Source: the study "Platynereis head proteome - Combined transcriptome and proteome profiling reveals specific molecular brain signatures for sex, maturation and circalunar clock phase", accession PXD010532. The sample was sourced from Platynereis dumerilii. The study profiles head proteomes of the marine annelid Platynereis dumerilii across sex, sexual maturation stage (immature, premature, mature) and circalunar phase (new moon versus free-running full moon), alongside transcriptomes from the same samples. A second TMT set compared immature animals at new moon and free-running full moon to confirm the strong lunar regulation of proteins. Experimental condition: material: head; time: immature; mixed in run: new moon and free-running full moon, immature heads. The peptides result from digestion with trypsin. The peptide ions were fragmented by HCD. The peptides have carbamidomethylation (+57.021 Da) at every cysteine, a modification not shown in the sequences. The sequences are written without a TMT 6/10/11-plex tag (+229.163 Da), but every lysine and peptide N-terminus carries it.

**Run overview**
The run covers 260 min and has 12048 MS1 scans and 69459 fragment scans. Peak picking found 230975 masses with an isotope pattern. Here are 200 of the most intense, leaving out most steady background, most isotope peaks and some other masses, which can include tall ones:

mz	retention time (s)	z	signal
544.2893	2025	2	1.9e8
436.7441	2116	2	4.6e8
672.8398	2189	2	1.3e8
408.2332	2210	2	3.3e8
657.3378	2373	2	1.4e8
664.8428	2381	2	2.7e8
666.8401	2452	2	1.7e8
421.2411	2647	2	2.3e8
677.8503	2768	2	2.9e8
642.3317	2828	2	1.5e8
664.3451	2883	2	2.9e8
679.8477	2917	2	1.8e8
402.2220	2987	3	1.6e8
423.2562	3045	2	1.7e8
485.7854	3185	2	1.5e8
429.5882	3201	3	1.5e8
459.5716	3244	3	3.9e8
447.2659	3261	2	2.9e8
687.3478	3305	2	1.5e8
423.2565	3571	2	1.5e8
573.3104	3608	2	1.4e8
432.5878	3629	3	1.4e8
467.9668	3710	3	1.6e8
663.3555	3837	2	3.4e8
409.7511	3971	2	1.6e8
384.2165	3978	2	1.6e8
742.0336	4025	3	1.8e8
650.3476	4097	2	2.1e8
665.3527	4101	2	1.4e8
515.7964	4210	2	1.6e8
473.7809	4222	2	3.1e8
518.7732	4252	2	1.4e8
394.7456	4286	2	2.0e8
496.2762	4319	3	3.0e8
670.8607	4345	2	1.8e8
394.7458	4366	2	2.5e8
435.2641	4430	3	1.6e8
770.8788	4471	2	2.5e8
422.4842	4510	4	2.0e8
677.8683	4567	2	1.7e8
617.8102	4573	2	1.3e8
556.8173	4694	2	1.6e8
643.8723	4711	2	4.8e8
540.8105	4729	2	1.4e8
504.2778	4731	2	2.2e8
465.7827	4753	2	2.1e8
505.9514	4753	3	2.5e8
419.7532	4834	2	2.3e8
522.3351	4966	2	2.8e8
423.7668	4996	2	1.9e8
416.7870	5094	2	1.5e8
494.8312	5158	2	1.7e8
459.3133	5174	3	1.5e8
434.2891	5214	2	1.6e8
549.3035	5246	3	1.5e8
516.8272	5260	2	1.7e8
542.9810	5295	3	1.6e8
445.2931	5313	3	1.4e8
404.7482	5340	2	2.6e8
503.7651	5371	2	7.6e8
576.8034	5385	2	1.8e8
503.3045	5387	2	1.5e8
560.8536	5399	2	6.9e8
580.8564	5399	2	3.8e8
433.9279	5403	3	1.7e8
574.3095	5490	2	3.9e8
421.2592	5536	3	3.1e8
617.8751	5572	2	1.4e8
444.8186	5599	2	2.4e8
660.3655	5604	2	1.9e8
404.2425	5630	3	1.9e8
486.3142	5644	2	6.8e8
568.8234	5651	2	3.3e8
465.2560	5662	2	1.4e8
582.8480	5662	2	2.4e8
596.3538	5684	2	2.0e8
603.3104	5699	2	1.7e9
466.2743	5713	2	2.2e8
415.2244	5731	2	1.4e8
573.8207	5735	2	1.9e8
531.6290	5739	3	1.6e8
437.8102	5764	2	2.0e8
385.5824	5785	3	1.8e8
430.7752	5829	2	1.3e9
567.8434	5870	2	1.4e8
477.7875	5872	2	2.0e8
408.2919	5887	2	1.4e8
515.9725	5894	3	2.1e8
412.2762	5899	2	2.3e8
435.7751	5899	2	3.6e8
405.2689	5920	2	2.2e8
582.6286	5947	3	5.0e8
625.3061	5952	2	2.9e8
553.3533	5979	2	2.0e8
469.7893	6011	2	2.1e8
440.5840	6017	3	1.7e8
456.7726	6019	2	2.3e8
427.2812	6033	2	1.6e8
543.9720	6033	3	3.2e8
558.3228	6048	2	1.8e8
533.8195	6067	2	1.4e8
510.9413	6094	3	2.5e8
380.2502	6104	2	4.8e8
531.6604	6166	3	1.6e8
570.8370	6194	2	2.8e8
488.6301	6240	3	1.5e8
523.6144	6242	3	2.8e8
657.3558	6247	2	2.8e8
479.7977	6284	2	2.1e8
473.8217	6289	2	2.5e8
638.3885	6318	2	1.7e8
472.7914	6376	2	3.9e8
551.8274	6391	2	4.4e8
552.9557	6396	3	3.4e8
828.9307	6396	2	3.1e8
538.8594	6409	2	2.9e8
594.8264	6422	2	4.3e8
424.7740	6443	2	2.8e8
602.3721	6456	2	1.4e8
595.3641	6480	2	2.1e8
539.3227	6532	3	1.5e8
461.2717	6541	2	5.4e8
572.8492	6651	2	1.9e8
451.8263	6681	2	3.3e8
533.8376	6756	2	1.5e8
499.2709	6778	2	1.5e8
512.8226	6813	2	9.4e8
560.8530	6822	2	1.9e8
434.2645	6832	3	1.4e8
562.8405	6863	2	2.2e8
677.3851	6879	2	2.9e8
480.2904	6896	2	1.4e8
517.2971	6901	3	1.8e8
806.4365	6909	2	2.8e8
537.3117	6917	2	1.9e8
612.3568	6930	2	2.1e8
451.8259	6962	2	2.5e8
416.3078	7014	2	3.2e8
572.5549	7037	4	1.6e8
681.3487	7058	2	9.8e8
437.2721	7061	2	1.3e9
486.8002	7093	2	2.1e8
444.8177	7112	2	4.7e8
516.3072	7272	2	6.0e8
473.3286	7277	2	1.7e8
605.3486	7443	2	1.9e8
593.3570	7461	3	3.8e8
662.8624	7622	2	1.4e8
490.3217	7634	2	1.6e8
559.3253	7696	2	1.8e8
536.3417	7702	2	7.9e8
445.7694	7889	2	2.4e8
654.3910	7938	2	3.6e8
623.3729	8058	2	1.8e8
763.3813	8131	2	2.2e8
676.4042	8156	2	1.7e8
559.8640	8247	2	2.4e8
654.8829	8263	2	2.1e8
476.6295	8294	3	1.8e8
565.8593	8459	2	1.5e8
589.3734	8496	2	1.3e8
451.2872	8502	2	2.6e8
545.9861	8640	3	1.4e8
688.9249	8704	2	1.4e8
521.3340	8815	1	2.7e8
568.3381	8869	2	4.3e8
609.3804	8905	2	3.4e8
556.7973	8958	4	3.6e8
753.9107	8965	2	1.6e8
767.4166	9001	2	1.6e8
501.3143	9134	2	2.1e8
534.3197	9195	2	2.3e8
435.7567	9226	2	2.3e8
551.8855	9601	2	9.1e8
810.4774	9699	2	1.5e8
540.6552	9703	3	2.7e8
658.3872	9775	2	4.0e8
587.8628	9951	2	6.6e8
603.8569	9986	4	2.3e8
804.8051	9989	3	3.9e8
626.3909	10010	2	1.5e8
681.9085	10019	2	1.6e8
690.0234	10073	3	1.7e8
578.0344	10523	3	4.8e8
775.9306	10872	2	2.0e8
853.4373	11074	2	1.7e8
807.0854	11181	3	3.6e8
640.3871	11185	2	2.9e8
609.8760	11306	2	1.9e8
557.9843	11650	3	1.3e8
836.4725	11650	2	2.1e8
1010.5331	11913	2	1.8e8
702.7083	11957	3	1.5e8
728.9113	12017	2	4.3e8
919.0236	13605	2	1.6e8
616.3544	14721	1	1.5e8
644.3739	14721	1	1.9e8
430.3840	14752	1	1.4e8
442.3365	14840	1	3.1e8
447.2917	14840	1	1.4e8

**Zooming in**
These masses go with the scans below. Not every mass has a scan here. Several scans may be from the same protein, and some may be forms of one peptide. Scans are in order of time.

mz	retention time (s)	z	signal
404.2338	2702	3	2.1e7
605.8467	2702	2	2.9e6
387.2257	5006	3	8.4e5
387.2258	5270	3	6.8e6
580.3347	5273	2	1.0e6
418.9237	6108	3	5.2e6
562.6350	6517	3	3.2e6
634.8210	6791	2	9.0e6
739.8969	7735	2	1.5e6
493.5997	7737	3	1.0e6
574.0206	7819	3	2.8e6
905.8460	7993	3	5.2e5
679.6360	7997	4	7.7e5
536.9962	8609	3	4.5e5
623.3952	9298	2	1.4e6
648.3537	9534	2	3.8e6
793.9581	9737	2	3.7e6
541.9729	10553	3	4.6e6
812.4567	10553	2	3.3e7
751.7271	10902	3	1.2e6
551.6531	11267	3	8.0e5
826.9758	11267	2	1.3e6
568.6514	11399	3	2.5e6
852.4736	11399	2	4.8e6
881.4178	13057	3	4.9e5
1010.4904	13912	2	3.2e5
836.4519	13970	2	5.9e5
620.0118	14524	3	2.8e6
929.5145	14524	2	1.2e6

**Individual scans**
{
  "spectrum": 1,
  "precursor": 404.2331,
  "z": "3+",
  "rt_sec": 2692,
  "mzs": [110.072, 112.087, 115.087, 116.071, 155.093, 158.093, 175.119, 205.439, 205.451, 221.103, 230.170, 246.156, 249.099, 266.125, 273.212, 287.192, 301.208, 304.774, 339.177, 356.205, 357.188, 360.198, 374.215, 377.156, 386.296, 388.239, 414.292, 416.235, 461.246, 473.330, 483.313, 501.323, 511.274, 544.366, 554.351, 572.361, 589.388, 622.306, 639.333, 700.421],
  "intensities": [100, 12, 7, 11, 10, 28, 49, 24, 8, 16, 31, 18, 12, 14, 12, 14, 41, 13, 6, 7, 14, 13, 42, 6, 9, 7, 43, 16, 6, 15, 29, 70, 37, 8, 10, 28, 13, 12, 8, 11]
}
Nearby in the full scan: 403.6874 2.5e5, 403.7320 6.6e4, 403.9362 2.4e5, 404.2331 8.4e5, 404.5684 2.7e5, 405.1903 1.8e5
Leading candidate: ALSAQHQAR
Probability: 99%
Alternatives: none in contention
Annotated peaks: imm H 110.07 | b3+ 501.32 | y1+ 175.12 | b2+ 414.29 | y3+ 374.22 | b1+ 301.21 | y4+ 511.27 | whole tag 230.17 | b3-H2O+ 483.31 | y1-NH3+ 158.09 | b4+ 572.36 | y2+ 246.16 | a3+ 473.33 | y3-NH3+ 357.19 | internal-QH 266.13 | y5-NH3+ 622.31 | imm R-NH3 112.09 | a1+ 273.21 | b5+ 700.42 | b4-H2O+ 554.35 | a2+ 386.30 | a4+ 544.37 | y5+ 639.33 | y3-H2O+ 356.21

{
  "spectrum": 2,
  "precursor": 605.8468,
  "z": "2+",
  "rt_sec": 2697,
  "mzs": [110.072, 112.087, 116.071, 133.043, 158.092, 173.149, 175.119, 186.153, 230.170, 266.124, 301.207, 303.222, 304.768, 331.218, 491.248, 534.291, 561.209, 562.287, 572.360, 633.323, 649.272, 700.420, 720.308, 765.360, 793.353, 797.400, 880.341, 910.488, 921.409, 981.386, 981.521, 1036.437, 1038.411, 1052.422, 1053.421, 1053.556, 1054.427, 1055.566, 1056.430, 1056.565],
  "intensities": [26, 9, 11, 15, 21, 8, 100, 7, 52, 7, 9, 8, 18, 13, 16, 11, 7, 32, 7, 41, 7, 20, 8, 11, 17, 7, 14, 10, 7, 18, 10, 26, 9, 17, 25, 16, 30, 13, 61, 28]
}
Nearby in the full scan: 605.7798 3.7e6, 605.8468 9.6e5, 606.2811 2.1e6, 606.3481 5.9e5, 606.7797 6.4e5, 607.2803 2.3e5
The same neutral mass as scan 1, in a different charge state and at about the same time. Shared peaks include scan 1's b1+, b4+, b5+ and y1+.
Leading candidate: ALSAQHQAR
Probability: 99%
Alternatives: none in contention
Annotated peaks: y1+ 175.12 | whole tag 230.17 | imm H 110.07 | y1-NH3+ 158.09 | b5+ 700.42 | y8+ 910.49 | b1+ 301.21 | imm R-NH3 112.09 | y7+ 797.40 | b4+ 572.36

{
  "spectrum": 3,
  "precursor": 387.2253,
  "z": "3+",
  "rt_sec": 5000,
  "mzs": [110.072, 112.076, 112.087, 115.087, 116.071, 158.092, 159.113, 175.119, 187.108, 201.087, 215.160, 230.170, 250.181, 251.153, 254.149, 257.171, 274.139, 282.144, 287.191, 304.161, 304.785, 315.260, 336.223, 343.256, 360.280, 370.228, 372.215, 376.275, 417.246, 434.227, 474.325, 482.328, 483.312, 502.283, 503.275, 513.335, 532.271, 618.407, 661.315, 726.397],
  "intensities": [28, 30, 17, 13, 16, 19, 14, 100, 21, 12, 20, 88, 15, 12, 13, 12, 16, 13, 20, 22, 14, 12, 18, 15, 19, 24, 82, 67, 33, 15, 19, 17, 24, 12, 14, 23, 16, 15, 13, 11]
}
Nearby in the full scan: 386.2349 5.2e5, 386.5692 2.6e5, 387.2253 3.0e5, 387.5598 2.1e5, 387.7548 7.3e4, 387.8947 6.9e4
Leading candidate: LREDIER
Probability: 99%
Alternatives: none in contention
Annotated peaks: y1+ 175.12 | whole tag 230.17 | b4++ 372.22 | y3+ 417.25 | y2+ 304.16 | y1-NH3+ 158.09 | b2-NH3+ 482.33 | imm R-NH3 112.09 | y4+ 532.27 | b1+ 343.26 | b2++ 250.18 | y5+ 661.32 | a1+ 315.26 | b4-NH3+ 726.40

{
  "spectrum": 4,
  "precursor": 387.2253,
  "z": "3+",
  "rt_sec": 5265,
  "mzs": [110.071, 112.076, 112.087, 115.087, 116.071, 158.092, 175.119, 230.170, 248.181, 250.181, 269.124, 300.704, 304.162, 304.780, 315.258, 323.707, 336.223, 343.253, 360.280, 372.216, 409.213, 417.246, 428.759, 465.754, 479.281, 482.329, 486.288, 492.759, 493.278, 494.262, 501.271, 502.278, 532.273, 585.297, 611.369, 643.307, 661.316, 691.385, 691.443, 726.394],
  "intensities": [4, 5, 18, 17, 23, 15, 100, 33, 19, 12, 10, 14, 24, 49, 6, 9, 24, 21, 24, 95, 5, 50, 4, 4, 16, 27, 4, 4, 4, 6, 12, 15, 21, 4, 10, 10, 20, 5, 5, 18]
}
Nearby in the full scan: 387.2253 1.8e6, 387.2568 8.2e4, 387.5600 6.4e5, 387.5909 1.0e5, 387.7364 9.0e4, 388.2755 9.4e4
Same precursor as scan 3, but 4 min later. Recurring here: scan 3's b1+, b2++, b4++, y1+, y2+, y3+, y4+ and y5+.
Leading candidate: LREDIER
Probability: 99%
Alternatives: none in contention
Annotated peaks: y1+ 175.12 | b4++ 372.22 | y3+ 417.25 | whole tag 230.17 | b2-NH3+ 482.33 | y2+ 304.16 | b1+ 343.25 | y4+ 532.27 | y5+ 661.32 | imm R-NH3 112.09 | b4-NH3+ 726.39 | y1-NH3+ 158.09 | b2++ 250.18 | b3-NH3+ 611.37 | y5-H2O+ 643.31 | a1+ 315.26 | y6++ 409.21 | b5++ 428.76 | b6++ 493.28

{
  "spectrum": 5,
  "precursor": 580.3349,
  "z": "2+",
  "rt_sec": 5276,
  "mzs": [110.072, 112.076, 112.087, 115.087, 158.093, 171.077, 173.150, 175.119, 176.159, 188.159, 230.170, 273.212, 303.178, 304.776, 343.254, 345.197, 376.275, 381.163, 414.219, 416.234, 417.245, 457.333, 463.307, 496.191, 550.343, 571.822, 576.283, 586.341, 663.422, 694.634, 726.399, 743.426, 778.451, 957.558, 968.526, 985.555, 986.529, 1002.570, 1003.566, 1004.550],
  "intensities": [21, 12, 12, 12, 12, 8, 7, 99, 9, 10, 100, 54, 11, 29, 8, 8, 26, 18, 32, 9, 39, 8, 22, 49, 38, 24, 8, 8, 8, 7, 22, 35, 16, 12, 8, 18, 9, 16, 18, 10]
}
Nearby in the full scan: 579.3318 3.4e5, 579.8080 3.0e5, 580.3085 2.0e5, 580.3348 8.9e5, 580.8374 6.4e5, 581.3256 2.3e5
Same neutral mass as scan 3, at another charge, but 5 min later. The peaks in common include that scan's b1+, y1+ and y3+.
Leading candidate: LREDIER
Probability: 80%
Alternatives: none in contention
Annotated peaks: whole tag 230.17 | y1+ 175.12 | y3+ 417.25 | b4+ 743.43 | precursor-NH3++ 571.82 | b4-NH3+ 726.40 | b6+ 985.56 | y1-NH3+ 158.09 | a6+ 957.56 | imm R-NH3 112.09 | b6-NH3+ 968.53 | b1+ 343.25

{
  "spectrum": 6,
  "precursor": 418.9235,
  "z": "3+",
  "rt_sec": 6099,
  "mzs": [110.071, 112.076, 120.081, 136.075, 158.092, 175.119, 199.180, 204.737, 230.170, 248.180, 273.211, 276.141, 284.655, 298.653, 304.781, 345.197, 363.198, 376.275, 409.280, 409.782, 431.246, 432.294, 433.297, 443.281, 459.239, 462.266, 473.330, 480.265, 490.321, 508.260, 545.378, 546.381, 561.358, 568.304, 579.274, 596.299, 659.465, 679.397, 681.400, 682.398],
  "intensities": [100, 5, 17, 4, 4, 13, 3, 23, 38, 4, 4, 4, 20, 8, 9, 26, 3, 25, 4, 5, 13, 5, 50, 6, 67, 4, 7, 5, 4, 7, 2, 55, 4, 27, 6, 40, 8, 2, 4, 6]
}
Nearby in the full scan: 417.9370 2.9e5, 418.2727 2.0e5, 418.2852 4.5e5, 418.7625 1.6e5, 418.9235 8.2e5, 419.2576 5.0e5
Leading candidate: DNHLLGK
Probability: 98%
Alternatives: none in contention
Annotated peaks: imm H 110.07 | b2+ 459.24 | y3+ 546.38 | y2+ 433.30 | b3+ 596.30 | whole tag 230.17 | a3+ 568.30 | b1+ 345.20 | y1+ 376.28 | a2+ 431.25 | b3++ 298.65 | y4+ 659.47 | b3-NH3+ 579.27

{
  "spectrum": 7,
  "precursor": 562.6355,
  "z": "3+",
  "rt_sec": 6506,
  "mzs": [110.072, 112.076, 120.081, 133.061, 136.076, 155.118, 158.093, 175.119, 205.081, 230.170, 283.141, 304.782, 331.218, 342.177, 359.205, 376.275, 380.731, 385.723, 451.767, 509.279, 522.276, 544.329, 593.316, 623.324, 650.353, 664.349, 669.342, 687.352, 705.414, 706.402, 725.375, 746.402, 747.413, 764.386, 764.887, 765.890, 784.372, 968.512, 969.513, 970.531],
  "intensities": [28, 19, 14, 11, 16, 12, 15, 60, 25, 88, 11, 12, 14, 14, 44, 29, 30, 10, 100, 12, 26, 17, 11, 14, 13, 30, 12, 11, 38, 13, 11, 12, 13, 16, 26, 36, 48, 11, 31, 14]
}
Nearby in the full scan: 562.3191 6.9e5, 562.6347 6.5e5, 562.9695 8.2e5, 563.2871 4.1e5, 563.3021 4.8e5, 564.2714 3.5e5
Leading candidate: EYFN(deam)GKEPSR
Probability: 98%
Alternatives: none in contention
Annotated peaks: y6++ 451.77 | whole tag 230.17 | y1+ 175.12 | b4+ 784.37 | y3+ 359.21 | b7++ 664.35 | b2+ 522.28 | internal-GKE 544.33 | imm Y 136.08 | y1-NH3+ 158.09 | imm F 120.08 | a1+ 331.22 | y3-NH3+ 342.18 | b3+ 669.34 | y7++ 509.28

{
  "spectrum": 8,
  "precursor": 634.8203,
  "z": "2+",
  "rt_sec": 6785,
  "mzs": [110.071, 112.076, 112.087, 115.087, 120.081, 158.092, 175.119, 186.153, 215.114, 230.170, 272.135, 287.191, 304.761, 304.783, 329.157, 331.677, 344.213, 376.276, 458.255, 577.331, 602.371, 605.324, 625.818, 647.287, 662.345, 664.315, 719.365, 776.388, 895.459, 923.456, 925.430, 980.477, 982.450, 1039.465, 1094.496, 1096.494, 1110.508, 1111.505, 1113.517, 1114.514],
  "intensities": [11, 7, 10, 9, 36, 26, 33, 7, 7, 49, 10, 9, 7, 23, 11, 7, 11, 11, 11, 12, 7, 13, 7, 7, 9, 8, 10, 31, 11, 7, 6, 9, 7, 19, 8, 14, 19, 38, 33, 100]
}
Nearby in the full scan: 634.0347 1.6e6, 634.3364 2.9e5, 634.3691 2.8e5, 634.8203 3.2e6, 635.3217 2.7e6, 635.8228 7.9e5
Leading candidate: GGGFGGGGFGGGR
Probability: 98%
Alternatives: none in contention
Annotated peaks: whole tag 230.17 | imm F 120.08 | y1+ 175.12 | b8+ 776.39 | y1-NH3+ 158.09 | b5+ 605.32 | a5+ 577.33 | y4-NH3+ 329.16 | a9+ 895.46 | b2+ 344.21 | b7+ 719.37 | imm R-NH3 112.09 | y3-NH3+ 272.14 | b6+ 662.35 | b10+ 980.48 | b1+ 287.19 | y8+ 664.32 | y2-NH3+ 215.11 | precursor-H2O++ 625.82 | y8-NH3+ 647.29 | b9+ 923.46 | y12+ 982.45 | y11+ 925.43

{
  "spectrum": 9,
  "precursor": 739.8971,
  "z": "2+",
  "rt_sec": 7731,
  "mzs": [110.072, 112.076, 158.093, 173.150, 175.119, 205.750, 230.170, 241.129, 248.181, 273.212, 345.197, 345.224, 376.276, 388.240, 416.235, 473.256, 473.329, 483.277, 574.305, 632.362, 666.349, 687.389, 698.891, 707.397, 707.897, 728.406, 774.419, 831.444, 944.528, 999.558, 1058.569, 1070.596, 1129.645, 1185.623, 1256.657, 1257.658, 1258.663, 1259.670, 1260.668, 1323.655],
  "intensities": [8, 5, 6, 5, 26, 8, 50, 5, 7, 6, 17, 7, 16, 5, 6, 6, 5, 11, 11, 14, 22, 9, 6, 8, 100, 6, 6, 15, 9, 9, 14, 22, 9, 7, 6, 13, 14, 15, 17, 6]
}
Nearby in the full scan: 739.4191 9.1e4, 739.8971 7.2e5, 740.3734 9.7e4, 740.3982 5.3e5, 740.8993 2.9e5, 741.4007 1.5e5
Leading candidate: DAGTISGLNVM(ox)R
Probability: 99%
Alternatives: none in contention
Annotated peaks: precursor-CH4SO++ 707.90 | whole tag 230.17 | y1+ 175.12 | y11-CH4SO+ 1070.60 | b1+ 345.20 | b7+ 831.44 | b9+ 1058.57 | b4+ 574.31 | b5+ 687.39 | b8+ 944.53 | y10-CH4SO+ 999.56 | b3+ 473.26 | y7-CH4SO+ 728.41 | b6+ 774.42 | y1-NH3+ 158.09 | b2+ 416.24 | a2+ 388.24

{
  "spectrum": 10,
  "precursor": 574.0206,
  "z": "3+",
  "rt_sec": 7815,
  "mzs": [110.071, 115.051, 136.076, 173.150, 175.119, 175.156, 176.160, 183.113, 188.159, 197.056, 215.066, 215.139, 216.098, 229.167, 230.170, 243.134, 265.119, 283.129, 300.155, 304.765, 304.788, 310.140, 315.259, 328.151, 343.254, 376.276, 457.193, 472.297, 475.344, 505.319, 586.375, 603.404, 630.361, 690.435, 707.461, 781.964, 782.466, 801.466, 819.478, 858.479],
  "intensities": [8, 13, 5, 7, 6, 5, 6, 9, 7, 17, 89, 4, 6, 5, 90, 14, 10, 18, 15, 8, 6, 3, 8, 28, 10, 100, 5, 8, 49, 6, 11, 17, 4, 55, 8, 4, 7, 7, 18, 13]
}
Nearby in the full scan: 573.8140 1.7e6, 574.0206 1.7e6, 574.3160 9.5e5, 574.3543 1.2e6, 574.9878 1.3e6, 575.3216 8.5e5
Leading candidate: LEASLDKEK
Probability: 99%
Alternatives: none in contention
Annotated peaks: y1+ 376.28 | whole tag 230.17 | b6+ 858.48 | internal-LDK 586.38 | b1+ 343.25 | b2+ 472.30 | a1+ 315.26 | y2+ 505.32 | b4+ 630.36

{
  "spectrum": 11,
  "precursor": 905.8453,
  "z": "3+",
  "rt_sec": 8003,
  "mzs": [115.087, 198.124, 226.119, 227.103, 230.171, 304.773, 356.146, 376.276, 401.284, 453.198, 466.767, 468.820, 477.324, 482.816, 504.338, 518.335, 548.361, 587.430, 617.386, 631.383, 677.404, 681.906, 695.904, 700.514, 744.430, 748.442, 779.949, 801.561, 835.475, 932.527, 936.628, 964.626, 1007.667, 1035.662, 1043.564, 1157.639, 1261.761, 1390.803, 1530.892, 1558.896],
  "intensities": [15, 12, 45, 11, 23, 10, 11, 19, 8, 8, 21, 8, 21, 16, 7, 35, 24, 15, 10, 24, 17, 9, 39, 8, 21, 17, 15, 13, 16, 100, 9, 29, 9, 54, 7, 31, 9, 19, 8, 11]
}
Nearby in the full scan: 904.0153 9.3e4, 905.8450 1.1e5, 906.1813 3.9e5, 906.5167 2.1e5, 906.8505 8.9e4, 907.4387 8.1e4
Leading candidate: KLTYAPEEPAPQPSAEATK
Probability: 99%
Alternatives: none in contention
Annotated peaks: y7+ 932.53 | b5+ 1035.66 | internal-PQ 226.12 | b8++ 695.90 | b5++ 518.34 | y9+ 1157.64 | b4+ 964.63 | y3+ 548.36 | b7++ 631.38 | whole tag 230.17 | y7++ 466.77 | b9++ 744.43 | y2+ 477.32 | b8+ 1390.80 | y1+ 376.28 | y5+ 748.44 | y4+ 677.40 | y6+ 835.48 | b4++ 482.82 | b10++ 779.95 | b1+ 587.43 | b3+ 801.56 | internal-PQ-CO 198.12 | b10+ 1558.90 | internal-PEE 356.15 | internal-PE 227.10 | a5+ 1007.67 | b7+ 1261.76 | a4+ 936.63 | b2+ 700.51 | a10+ 1530.89 | b3++ 401.28 | internal-PEEP 453.20 | y8-NH3+ 1043.56

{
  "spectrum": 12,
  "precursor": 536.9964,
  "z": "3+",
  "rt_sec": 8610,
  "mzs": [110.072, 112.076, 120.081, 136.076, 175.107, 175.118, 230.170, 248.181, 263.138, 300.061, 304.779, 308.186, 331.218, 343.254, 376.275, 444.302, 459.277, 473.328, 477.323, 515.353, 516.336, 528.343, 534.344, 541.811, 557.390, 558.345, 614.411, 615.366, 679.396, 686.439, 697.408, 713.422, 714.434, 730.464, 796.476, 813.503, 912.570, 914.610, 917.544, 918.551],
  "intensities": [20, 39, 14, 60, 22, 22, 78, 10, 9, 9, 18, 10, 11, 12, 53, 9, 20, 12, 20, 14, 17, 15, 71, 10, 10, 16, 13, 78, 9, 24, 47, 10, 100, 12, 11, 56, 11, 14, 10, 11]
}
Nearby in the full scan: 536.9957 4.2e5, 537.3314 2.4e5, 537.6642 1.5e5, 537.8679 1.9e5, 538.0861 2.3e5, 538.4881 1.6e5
Leading candidate: no reliable match

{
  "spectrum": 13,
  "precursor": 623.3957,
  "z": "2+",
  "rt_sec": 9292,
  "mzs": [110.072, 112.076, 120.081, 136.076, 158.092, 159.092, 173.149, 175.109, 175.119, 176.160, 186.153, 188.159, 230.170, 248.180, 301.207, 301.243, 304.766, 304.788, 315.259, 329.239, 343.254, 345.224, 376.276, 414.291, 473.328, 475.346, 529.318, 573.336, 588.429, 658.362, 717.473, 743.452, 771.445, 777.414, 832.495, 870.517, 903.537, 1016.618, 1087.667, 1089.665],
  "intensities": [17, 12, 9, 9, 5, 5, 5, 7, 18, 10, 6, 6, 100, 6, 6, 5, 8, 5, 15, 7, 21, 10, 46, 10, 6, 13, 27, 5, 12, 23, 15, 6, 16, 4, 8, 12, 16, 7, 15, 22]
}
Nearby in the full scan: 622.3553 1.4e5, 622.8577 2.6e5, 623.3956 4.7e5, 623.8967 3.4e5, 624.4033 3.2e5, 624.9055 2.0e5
Leading candidate: LADELVK
Probability: 99%
Alternatives: none in contention
Annotated peaks: whole tag 230.17 | y1+ 376.28 | b3+ 529.32 | b4+ 658.36 | b1+ 343.25 | y6+ 903.54 | b5+ 771.45 | a1+ 315.26 | y4+ 717.47 | y2+ 475.35 | y3+ 588.43 | b6+ 870.52 | b2+ 414.29 | y5+ 832.50 | a5+ 743.45

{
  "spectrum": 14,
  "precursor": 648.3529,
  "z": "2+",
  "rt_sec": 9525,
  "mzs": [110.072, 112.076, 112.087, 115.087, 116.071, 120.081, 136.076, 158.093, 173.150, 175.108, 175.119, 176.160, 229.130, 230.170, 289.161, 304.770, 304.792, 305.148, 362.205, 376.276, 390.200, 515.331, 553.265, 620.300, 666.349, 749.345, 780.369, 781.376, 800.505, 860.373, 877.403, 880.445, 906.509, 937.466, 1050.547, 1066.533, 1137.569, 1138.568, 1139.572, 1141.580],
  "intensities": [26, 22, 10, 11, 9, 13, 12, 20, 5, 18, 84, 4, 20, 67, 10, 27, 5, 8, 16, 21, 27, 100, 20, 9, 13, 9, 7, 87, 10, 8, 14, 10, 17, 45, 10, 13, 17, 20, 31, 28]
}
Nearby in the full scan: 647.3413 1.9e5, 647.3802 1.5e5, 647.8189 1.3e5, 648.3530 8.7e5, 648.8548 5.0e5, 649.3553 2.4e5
Leading candidate: CYLDVGLAR
Probability: 99%
Alternatives: none in contention
Annotated peaks: y5+ 515.33 | b4+ 781.38 | y1+ 175.12 | whole tag 230.17 | b6+ 937.47 | b1+ 390.20 | y1-NH3+ 158.09 | b2+ 553.27 | y2-NH3+ 229.13 | y8+ 906.51 | a1+ 362.21 | b3+ 666.35 | imm Y 136.08 | b5+ 880.45 | b7+ 1050.55 | imm R-NH3 112.09

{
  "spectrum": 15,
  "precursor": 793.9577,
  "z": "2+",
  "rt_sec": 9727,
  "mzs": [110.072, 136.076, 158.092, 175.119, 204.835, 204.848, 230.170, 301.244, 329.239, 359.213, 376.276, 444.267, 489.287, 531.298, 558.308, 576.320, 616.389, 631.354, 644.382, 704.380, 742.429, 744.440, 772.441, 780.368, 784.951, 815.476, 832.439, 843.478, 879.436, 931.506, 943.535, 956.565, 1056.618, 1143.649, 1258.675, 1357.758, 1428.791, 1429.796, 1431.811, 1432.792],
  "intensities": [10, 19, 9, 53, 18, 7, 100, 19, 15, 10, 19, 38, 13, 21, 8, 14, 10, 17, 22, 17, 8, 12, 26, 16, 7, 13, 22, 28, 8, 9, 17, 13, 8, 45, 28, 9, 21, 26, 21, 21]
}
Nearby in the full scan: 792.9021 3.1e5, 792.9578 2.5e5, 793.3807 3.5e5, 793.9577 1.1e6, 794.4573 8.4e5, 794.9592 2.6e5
Leading candidate: GLCAIAQAERLR
Probability: 40%
Alternatives: none in contention
Annotated peaks: whole tag 230.17 | y1+ 175.12 | y7+ 843.48 | y6+ 772.44 | y5+ 644.38 | b4+ 631.35 | b7+ 943.54 | y8+ 956.57 | b6+ 815.48 | b5+ 744.44 | y1-NH3+ 158.09 | precursor-H2O++ 784.95

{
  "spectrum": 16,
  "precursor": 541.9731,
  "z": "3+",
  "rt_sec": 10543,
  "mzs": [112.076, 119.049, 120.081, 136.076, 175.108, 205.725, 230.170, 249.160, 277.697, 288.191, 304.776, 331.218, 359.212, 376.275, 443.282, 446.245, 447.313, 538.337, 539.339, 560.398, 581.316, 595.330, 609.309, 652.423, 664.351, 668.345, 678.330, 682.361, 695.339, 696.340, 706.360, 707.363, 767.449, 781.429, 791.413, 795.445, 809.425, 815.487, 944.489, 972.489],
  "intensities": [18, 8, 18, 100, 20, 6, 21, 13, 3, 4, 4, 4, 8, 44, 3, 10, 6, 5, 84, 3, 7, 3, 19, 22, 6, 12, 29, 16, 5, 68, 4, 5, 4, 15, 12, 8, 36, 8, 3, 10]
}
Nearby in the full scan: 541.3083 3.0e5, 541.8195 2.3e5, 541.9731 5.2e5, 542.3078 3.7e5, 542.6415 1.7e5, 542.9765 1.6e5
Leading candidate: ESYSIYIYK
Probability: 99%
Alternatives: none in contention
Annotated peaks: imm Y 136.08 | y2+ 539.34 | b4+ 696.34 | y1+ 376.28 | b5+ 809.43 | b4-H2O+ 678.33 | y3+ 652.42 | whole tag 230.17 | b3+ 609.31 | a5+ 781.43 | a4+ 668.35 | b5-H2O+ 791.41 | b6+ 972.49 | b2+ 446.25 | b1+ 359.21 | y4+ 815.49 | a3+ 581.32 | a1+ 331.22 | a6+ 944.49

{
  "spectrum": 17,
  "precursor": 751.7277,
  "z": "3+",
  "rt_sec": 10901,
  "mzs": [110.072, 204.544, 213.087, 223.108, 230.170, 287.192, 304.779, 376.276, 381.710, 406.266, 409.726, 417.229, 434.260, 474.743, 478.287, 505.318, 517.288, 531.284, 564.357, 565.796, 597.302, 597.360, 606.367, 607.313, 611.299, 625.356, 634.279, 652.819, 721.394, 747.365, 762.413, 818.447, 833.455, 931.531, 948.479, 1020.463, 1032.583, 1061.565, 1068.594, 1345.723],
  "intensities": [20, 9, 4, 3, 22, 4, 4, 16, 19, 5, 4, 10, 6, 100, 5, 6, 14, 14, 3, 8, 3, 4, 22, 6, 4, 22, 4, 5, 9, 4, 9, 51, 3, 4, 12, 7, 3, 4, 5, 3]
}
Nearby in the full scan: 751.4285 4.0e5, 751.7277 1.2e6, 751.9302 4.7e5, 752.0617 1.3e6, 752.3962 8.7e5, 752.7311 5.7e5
Leading candidate: FTFHADICTLPDTEK
Probability: 99%
Alternatives: none in contention
Annotated peaks: b6++ 474.74 | y5+ 818.45 | b3+ 625.36 | whole tag 230.17 | y3+ 606.37 | imm H 110.07 | b4++ 381.71 | y1+ 376.28 | b7++ 531.28 | b6+ 948.48 | b5++ 417.23 | y4+ 721.39 | b4+ 762.41 | y2+ 505.32 | b9-H2O++ 652.82 | b2+ 478.29 | y6+ 931.53 | b8++ 611.30 | y5++ 409.73 | internal-PD 213.09 | a3+ 597.36 | b7+ 1061.57 | b5+ 833.46 | y7+ 1032.58

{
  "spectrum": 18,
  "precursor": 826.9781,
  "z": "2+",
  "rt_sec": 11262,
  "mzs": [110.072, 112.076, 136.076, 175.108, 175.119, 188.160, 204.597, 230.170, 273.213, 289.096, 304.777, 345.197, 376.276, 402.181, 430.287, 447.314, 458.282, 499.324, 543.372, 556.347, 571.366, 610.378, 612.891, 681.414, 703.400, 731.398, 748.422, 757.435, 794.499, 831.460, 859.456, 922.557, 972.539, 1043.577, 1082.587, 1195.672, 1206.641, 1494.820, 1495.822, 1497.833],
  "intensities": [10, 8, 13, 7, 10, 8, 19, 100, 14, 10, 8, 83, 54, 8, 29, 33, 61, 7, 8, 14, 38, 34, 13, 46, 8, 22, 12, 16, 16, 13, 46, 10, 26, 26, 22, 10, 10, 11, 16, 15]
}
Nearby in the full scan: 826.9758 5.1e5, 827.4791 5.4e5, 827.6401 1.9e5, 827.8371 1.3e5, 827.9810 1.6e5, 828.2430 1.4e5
Leading candidate: DIICQIAYAK
Probability: 99%
Alternatives: none in contention
Annotated peaks: whole tag 230.17 | b1+ 345.20 | b2+ 458.28 | y1+ 376.28 | y4+ 681.41 | b5+ 859.46 | b3+ 571.37 | y3+ 610.38 | y2+ 447.31 | a2+ 430.29 | b7+ 1043.58 | b6+ 972.54 | y7+ 1082.59 | b4+ 731.40 | y5+ 794.50 | a5+ 831.46 | imm Y 136.08 | y8+ 1195.67 | internal-CQ 289.10 | b8+ 1206.64 | y6+ 922.56 | a3+ 543.37 | a4+ 703.40 | internal-ICQ 402.18

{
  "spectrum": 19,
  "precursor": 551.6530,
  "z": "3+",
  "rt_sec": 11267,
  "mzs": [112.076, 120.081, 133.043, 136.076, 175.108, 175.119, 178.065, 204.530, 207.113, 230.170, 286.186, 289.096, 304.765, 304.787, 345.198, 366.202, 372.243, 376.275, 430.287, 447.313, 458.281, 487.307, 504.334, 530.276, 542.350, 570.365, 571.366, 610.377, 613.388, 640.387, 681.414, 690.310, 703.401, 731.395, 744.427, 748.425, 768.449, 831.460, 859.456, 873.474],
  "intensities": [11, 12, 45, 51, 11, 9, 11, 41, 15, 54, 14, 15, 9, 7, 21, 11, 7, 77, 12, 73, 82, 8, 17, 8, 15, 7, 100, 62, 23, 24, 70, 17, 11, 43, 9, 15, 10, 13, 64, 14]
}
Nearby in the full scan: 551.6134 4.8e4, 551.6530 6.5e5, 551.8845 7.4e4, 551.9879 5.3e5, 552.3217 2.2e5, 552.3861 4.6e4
Same neutral mass as scan 18, at another charge and at about the same time. Shared peaks include that scan's b2+, b3+, b4+, b5+, y1+, y2+, y3+ and y4+.
Leading candidate: DIICQIAYAK
Probability: 99%
Alternatives: none in contention
Annotated peaks: b3+ 571.37 | b2+ 458.28 | y1+ 376.28 | y2+ 447.31 | y4+ 681.41 | b5+ 859.46 | y3+ 610.38 | whole tag 230.17 | imm Y 136.08 | imm C(cam) 133.04 | b4+ 731.40 | b1+ 345.20 | internal-CQ 289.10 | a5+ 831.46 | a2+ 430.29 | a4+ 703.40

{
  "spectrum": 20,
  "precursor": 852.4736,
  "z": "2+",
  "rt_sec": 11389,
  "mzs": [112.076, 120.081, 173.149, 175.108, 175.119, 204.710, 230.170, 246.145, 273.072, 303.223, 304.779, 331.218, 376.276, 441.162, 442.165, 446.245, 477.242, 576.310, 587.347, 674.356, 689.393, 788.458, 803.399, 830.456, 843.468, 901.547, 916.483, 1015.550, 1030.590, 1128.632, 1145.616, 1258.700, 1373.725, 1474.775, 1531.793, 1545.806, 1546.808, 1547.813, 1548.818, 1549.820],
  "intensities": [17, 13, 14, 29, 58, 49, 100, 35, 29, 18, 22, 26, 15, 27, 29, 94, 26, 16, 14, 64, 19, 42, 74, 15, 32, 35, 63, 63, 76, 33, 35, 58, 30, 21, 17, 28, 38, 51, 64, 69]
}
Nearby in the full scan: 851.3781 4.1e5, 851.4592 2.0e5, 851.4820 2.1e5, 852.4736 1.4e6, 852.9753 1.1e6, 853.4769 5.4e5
Leading candidate: TDIDEIVLVGGSTR
Probability: 99%
Alternatives: none in contention
Annotated peaks: whole tag 230.17 | b2+ 446.25 | y10+ 1030.59 | b5+ 803.40 | b4+ 674.36 | b7+ 1015.55 | b6+ 916.48 | y1+ 175.12 | y12+ 1258.70 | y8+ 788.46 | y11+ 1145.62 | y9+ 901.55 | b8+ 1128.63 | precursor-H2O++ 843.47 | y13+ 1373.73 | y5+ 477.24 | b1+ 331.22 | y7+ 689.39 | a1+ 303.22 | y6+ 576.31

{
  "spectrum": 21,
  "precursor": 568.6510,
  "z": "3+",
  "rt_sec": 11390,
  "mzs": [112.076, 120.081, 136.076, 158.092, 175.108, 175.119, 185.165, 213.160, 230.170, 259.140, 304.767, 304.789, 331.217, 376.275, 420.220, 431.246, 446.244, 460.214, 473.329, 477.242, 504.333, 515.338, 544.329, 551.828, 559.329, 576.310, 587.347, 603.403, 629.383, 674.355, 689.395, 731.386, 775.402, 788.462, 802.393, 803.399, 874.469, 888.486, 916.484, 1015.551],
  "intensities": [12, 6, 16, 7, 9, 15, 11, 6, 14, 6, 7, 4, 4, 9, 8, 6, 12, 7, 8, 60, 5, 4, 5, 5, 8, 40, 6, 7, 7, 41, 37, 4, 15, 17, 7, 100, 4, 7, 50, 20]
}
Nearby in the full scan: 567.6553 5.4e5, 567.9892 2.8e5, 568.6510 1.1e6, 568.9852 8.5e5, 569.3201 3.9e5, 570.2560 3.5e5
Same neutral mass as scan 20, in a different charge state and at about the same time. Shared peaks include that scan's b5+, b6+, b7+, y1+, y5+, y6+, y7+ and y8+.
Leading candidate: TDIDEIVLVGGSTR
Probability: 99%
Alternatives: none in contention
Annotated peaks: b5+ 803.40 | y5+ 477.24 | b6+ 916.48 | b4+ 674.36 | y6+ 576.31 | y7+ 689.40 | b7+ 1015.55 | y8+ 788.46 | y1+ 175.12 | a5+ 775.40 | whole tag 230.17 | b2+ 446.24 | internal-IV-CO 185.17 | y4+ 420.22 | b3+ 559.33 | a6+ 888.49 | y1-NH3+ 158.09 | y5-NH3+ 460.21 | internal-IV 213.16 | y2-NH3+ 259.14 | b1+ 331.22

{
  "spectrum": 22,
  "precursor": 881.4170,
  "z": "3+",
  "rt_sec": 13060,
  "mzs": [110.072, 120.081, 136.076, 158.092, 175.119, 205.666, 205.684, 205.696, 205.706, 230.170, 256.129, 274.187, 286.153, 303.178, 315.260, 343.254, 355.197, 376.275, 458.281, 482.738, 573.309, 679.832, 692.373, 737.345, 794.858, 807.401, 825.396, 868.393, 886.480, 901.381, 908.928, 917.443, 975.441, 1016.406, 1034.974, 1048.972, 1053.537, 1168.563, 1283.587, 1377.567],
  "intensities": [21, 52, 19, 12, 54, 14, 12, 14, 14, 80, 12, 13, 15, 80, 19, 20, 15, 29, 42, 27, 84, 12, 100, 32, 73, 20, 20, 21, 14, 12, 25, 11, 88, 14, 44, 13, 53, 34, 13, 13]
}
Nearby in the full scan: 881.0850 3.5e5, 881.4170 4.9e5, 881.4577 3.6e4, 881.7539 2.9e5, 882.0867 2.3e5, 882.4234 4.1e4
Leading candidate: IDDHDRFTEDDFVDFLEQR with an M+1 precursor
Probability: 99%
Alternatives: none in contention
Annotated peaks: y5+ 692.37 | b14++ 975.44 | b3+ 573.31 | whole tag 230.17 | y2+ 303.18 | b11++ 794.86 | y1+ 175.12 | y8+ 1053.54 | imm F 120.08 | y16++ 1034.97 | b2+ 458.28 | y9+ 1168.56 | b10++ 737.35 | b6-NH3++ 482.74 | y14++ 908.93 | imm H 110.07 | b12++ 868.39 | b1+ 343.25 | y6+ 807.40 | b5+ 825.40 | a1+ 315.26 | y2-NH3+ 286.15 | y10+ 1283.59 | b15++ 1048.97 | y1-NH3+ 158.09 | b9++ 679.83

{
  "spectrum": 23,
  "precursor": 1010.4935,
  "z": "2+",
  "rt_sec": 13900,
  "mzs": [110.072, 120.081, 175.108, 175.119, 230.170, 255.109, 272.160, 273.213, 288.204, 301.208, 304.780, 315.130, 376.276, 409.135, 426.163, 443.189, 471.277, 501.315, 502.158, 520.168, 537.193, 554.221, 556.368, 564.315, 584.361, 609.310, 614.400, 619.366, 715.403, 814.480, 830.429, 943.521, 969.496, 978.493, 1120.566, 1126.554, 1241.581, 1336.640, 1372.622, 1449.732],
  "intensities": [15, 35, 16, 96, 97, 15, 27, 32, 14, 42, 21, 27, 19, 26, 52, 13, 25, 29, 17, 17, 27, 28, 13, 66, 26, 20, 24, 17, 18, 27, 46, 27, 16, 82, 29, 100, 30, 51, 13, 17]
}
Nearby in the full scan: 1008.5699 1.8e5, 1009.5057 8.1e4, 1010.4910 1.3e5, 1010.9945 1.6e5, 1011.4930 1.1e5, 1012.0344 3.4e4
Leading candidate: AM(ox)SIMN(deam)SFVNDIFER
Probability: 60%
Alternatives: AMSIM(ox)N(deam)SFVNDIFER (10%)
Annotated peaks under the best match: y9+ 1126.55 | whole tag 230.17 | y1+ 175.12 | precursor-CH4SO++ 978.49 | y4+ 564.32 | b6-CH4SO+ 830.43 | b1+ 301.21 | imm F 120.08 | a1+ 273.21 | y10+ 1241.58 | b4-CH4SO+ 584.36 | b3-CH4SO+ 471.28 | b5-CH4SO+ 715.40 | y11+ 1372.62

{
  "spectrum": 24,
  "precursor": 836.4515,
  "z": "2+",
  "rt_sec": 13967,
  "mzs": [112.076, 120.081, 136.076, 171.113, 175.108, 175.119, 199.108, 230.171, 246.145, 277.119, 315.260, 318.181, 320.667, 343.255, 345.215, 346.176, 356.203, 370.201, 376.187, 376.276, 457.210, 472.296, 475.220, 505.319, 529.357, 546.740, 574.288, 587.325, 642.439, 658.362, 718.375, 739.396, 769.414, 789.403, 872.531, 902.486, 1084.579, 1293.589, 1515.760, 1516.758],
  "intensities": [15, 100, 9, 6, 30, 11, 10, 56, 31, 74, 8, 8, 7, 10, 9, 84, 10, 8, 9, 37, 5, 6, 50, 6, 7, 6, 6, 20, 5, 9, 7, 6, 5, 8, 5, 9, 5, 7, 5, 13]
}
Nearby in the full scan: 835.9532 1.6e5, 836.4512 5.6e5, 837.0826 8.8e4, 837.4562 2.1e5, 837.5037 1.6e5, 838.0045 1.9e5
Leading candidate: IEDAMLMFDK with an M+1 precursor
Probability: 99%
Alternatives: none in contention
Annotated peaks: imm F 120.08 | whole tag 230.17 | y1+ 376.28 | b3+ 587.33 | b1+ 343.26 | b6+ 902.49 | b4+ 658.36 | b5+ 789.40 | a1+ 315.26 | b2+ 472.30 | y4+ 769.41 | y7+ 1084.58

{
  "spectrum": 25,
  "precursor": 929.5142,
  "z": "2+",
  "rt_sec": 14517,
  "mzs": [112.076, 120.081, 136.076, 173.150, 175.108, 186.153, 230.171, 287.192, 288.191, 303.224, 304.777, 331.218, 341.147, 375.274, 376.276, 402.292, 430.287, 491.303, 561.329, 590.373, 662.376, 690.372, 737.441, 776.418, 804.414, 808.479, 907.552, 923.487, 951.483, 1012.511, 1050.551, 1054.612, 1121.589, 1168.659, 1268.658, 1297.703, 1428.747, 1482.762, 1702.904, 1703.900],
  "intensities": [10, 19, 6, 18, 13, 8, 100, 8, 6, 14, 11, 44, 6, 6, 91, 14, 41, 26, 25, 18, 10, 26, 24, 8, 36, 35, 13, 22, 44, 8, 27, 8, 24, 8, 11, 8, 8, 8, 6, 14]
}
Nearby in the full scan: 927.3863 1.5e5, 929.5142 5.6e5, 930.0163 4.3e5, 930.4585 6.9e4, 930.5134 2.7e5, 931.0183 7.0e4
Leading candidate: TVMENFVAFVDK
Probability: 99%
Alternatives: none in contention
Annotated peaks: whole tag 230.17 | y1+ 376.28 | b1+ 331.22 | b6+ 951.48 | b2+ 430.29 | b5+ 804.41 | y5+ 808.48 | b7+ 1050.55 | b4+ 690.37 | y2+ 491.30 | b3+ 561.33 | b8+ 1121.59 | y4+ 737.44 | a6+ 923.49 | imm F 120.08 | y3+ 590.37 | a1+ 303.22 | a2+ 402.29 | y6+ 907.55 | b9+ 1268.66 | a4+ 662.38 | b11+ 1482.76 | y10+ 1428.75 | y7+ 1054.61 | y8+ 1168.66 | a5+ 776.42 | y9+ 1297.70

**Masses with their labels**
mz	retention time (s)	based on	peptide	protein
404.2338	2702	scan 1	ALSAQHQAR	Endoplasmic reticulum heat shock 70 kDa protein (Q2N1B9)
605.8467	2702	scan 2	ALSAQHQAR	Endoplasmic reticulum heat shock 70 kDa protein (Q2N1B9)
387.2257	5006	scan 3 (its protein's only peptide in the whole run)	LREDIER	Allatostatin-C neuropeptide (V5TDI3) (rests on one peptide)
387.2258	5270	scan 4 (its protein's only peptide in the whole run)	LREDIER	Allatostatin-C neuropeptide (V5TDI3) (rests on one peptide)
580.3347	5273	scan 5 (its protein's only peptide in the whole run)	LREDIER (uncertain)	Allatostatin-C neuropeptide (V5TDI3), if the peptide is right (rests on one peptide)
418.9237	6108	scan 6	DNHLLGK	Endoplasmic reticulum heat shock 70 kDa protein (Q2N1B9)
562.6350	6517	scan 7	EYFN(deam)GKEPSR	Endoplasmic reticulum heat shock 70 kDa protein (Q2N1B9)
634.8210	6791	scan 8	GGGFGGGGFGGGR	KRT2 of Homo sapiens (or a close relative), a contaminant
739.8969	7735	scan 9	DAGTISGLNVM(ox)R	Endoplasmic reticulum heat shock 70 kDa protein (Q2N1B9)
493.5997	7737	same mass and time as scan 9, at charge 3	DAGTISGLNVM(ox)R	Endoplasmic reticulum heat shock 70 kDa protein (Q2N1B9)
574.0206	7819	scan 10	LEASLDKEK	Arrestin beta (A0A8F2Z1K0)
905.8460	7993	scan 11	KLTYAPEEPAPQPSAEATK	Arrestin beta (A0A8F2Z1K0)
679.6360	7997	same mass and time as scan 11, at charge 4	KLTYAPEEPAPQPSAEATK	Arrestin beta (A0A8F2Z1K0)
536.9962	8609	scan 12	unlabelled	-
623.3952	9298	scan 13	LADELVK	Pyruvate carboxylase (Q2N1A8)
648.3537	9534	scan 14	CYLDVGLAR	Ribosomal protein 5 large subunit (Q2N1B3)
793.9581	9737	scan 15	GLCAIAQAERLR (only a guess)	-
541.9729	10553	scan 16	ESYSIYIYK	Histone H2B (P19374)
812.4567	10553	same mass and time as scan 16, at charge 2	ESYSIYIYK	Histone H2B (P19374)
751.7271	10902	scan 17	FTFHADICTLPDTEK	ALB of Bos taurus, a contaminant
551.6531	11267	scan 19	DIICQIAYAK	Ribosomal protein 5 large subunit (Q2N1B3)
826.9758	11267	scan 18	DIICQIAYAK	Ribosomal protein 5 large subunit (Q2N1B3)
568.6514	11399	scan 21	TDIDEIVLVGGSTR	Endoplasmic reticulum heat shock 70 kDa protein (Q2N1B9)
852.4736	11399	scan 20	TDIDEIVLVGGSTR	Endoplasmic reticulum heat shock 70 kDa protein (Q2N1B9)
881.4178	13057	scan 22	IDDHDRFTEDDFVDFLEQR with an M+1 precursor	Delta-like transmembrane protein 1 (A0A1C6ZZW6)
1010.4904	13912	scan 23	AM(ox)SIMN(deam)SFVNDIFER (uncertain)	Histone H2B (P19374), if the peptide is right
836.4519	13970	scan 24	IEDAMLMFDK with an M+1 precursor	musashi
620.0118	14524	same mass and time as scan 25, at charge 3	TVMENFVAFVDK	ALB of Bos taurus, a contaminant
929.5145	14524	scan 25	TVMENFVAFVDK	ALB of Bos taurus, a contaminant

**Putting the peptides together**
- Scans 1, 2, 6, 7, 9, 20 and 21: 5 peptides of Endoplasmic reticulum heat shock 70 kDa protein (Q2N1B9, Platynereis dumerilii). These scans cover residues 7-18, 119-127, 175-188, 198-207 and 296-302 of its 318 residues.
- Scans 10 and 11: 2 peptides of Arrestin beta (A0A8F2Z1K0, Platynereis dumerilii). These scans cover residues 250-268 and 279-287 of its 419 residues.
- Scans 14, 18 and 19: 2 peptides of Ribosomal protein 5 large subunit (Q2N1B3, Platynereis dumerilii). These scans cover residues 37-46 and 122-130 of its 141 residues.
- Scans 17 and 25: 2 peptides of Albumin (ALB, P02769, Bos taurus), a common contaminant. These scans cover residues 530-544 and 569-580 of its 607 residues.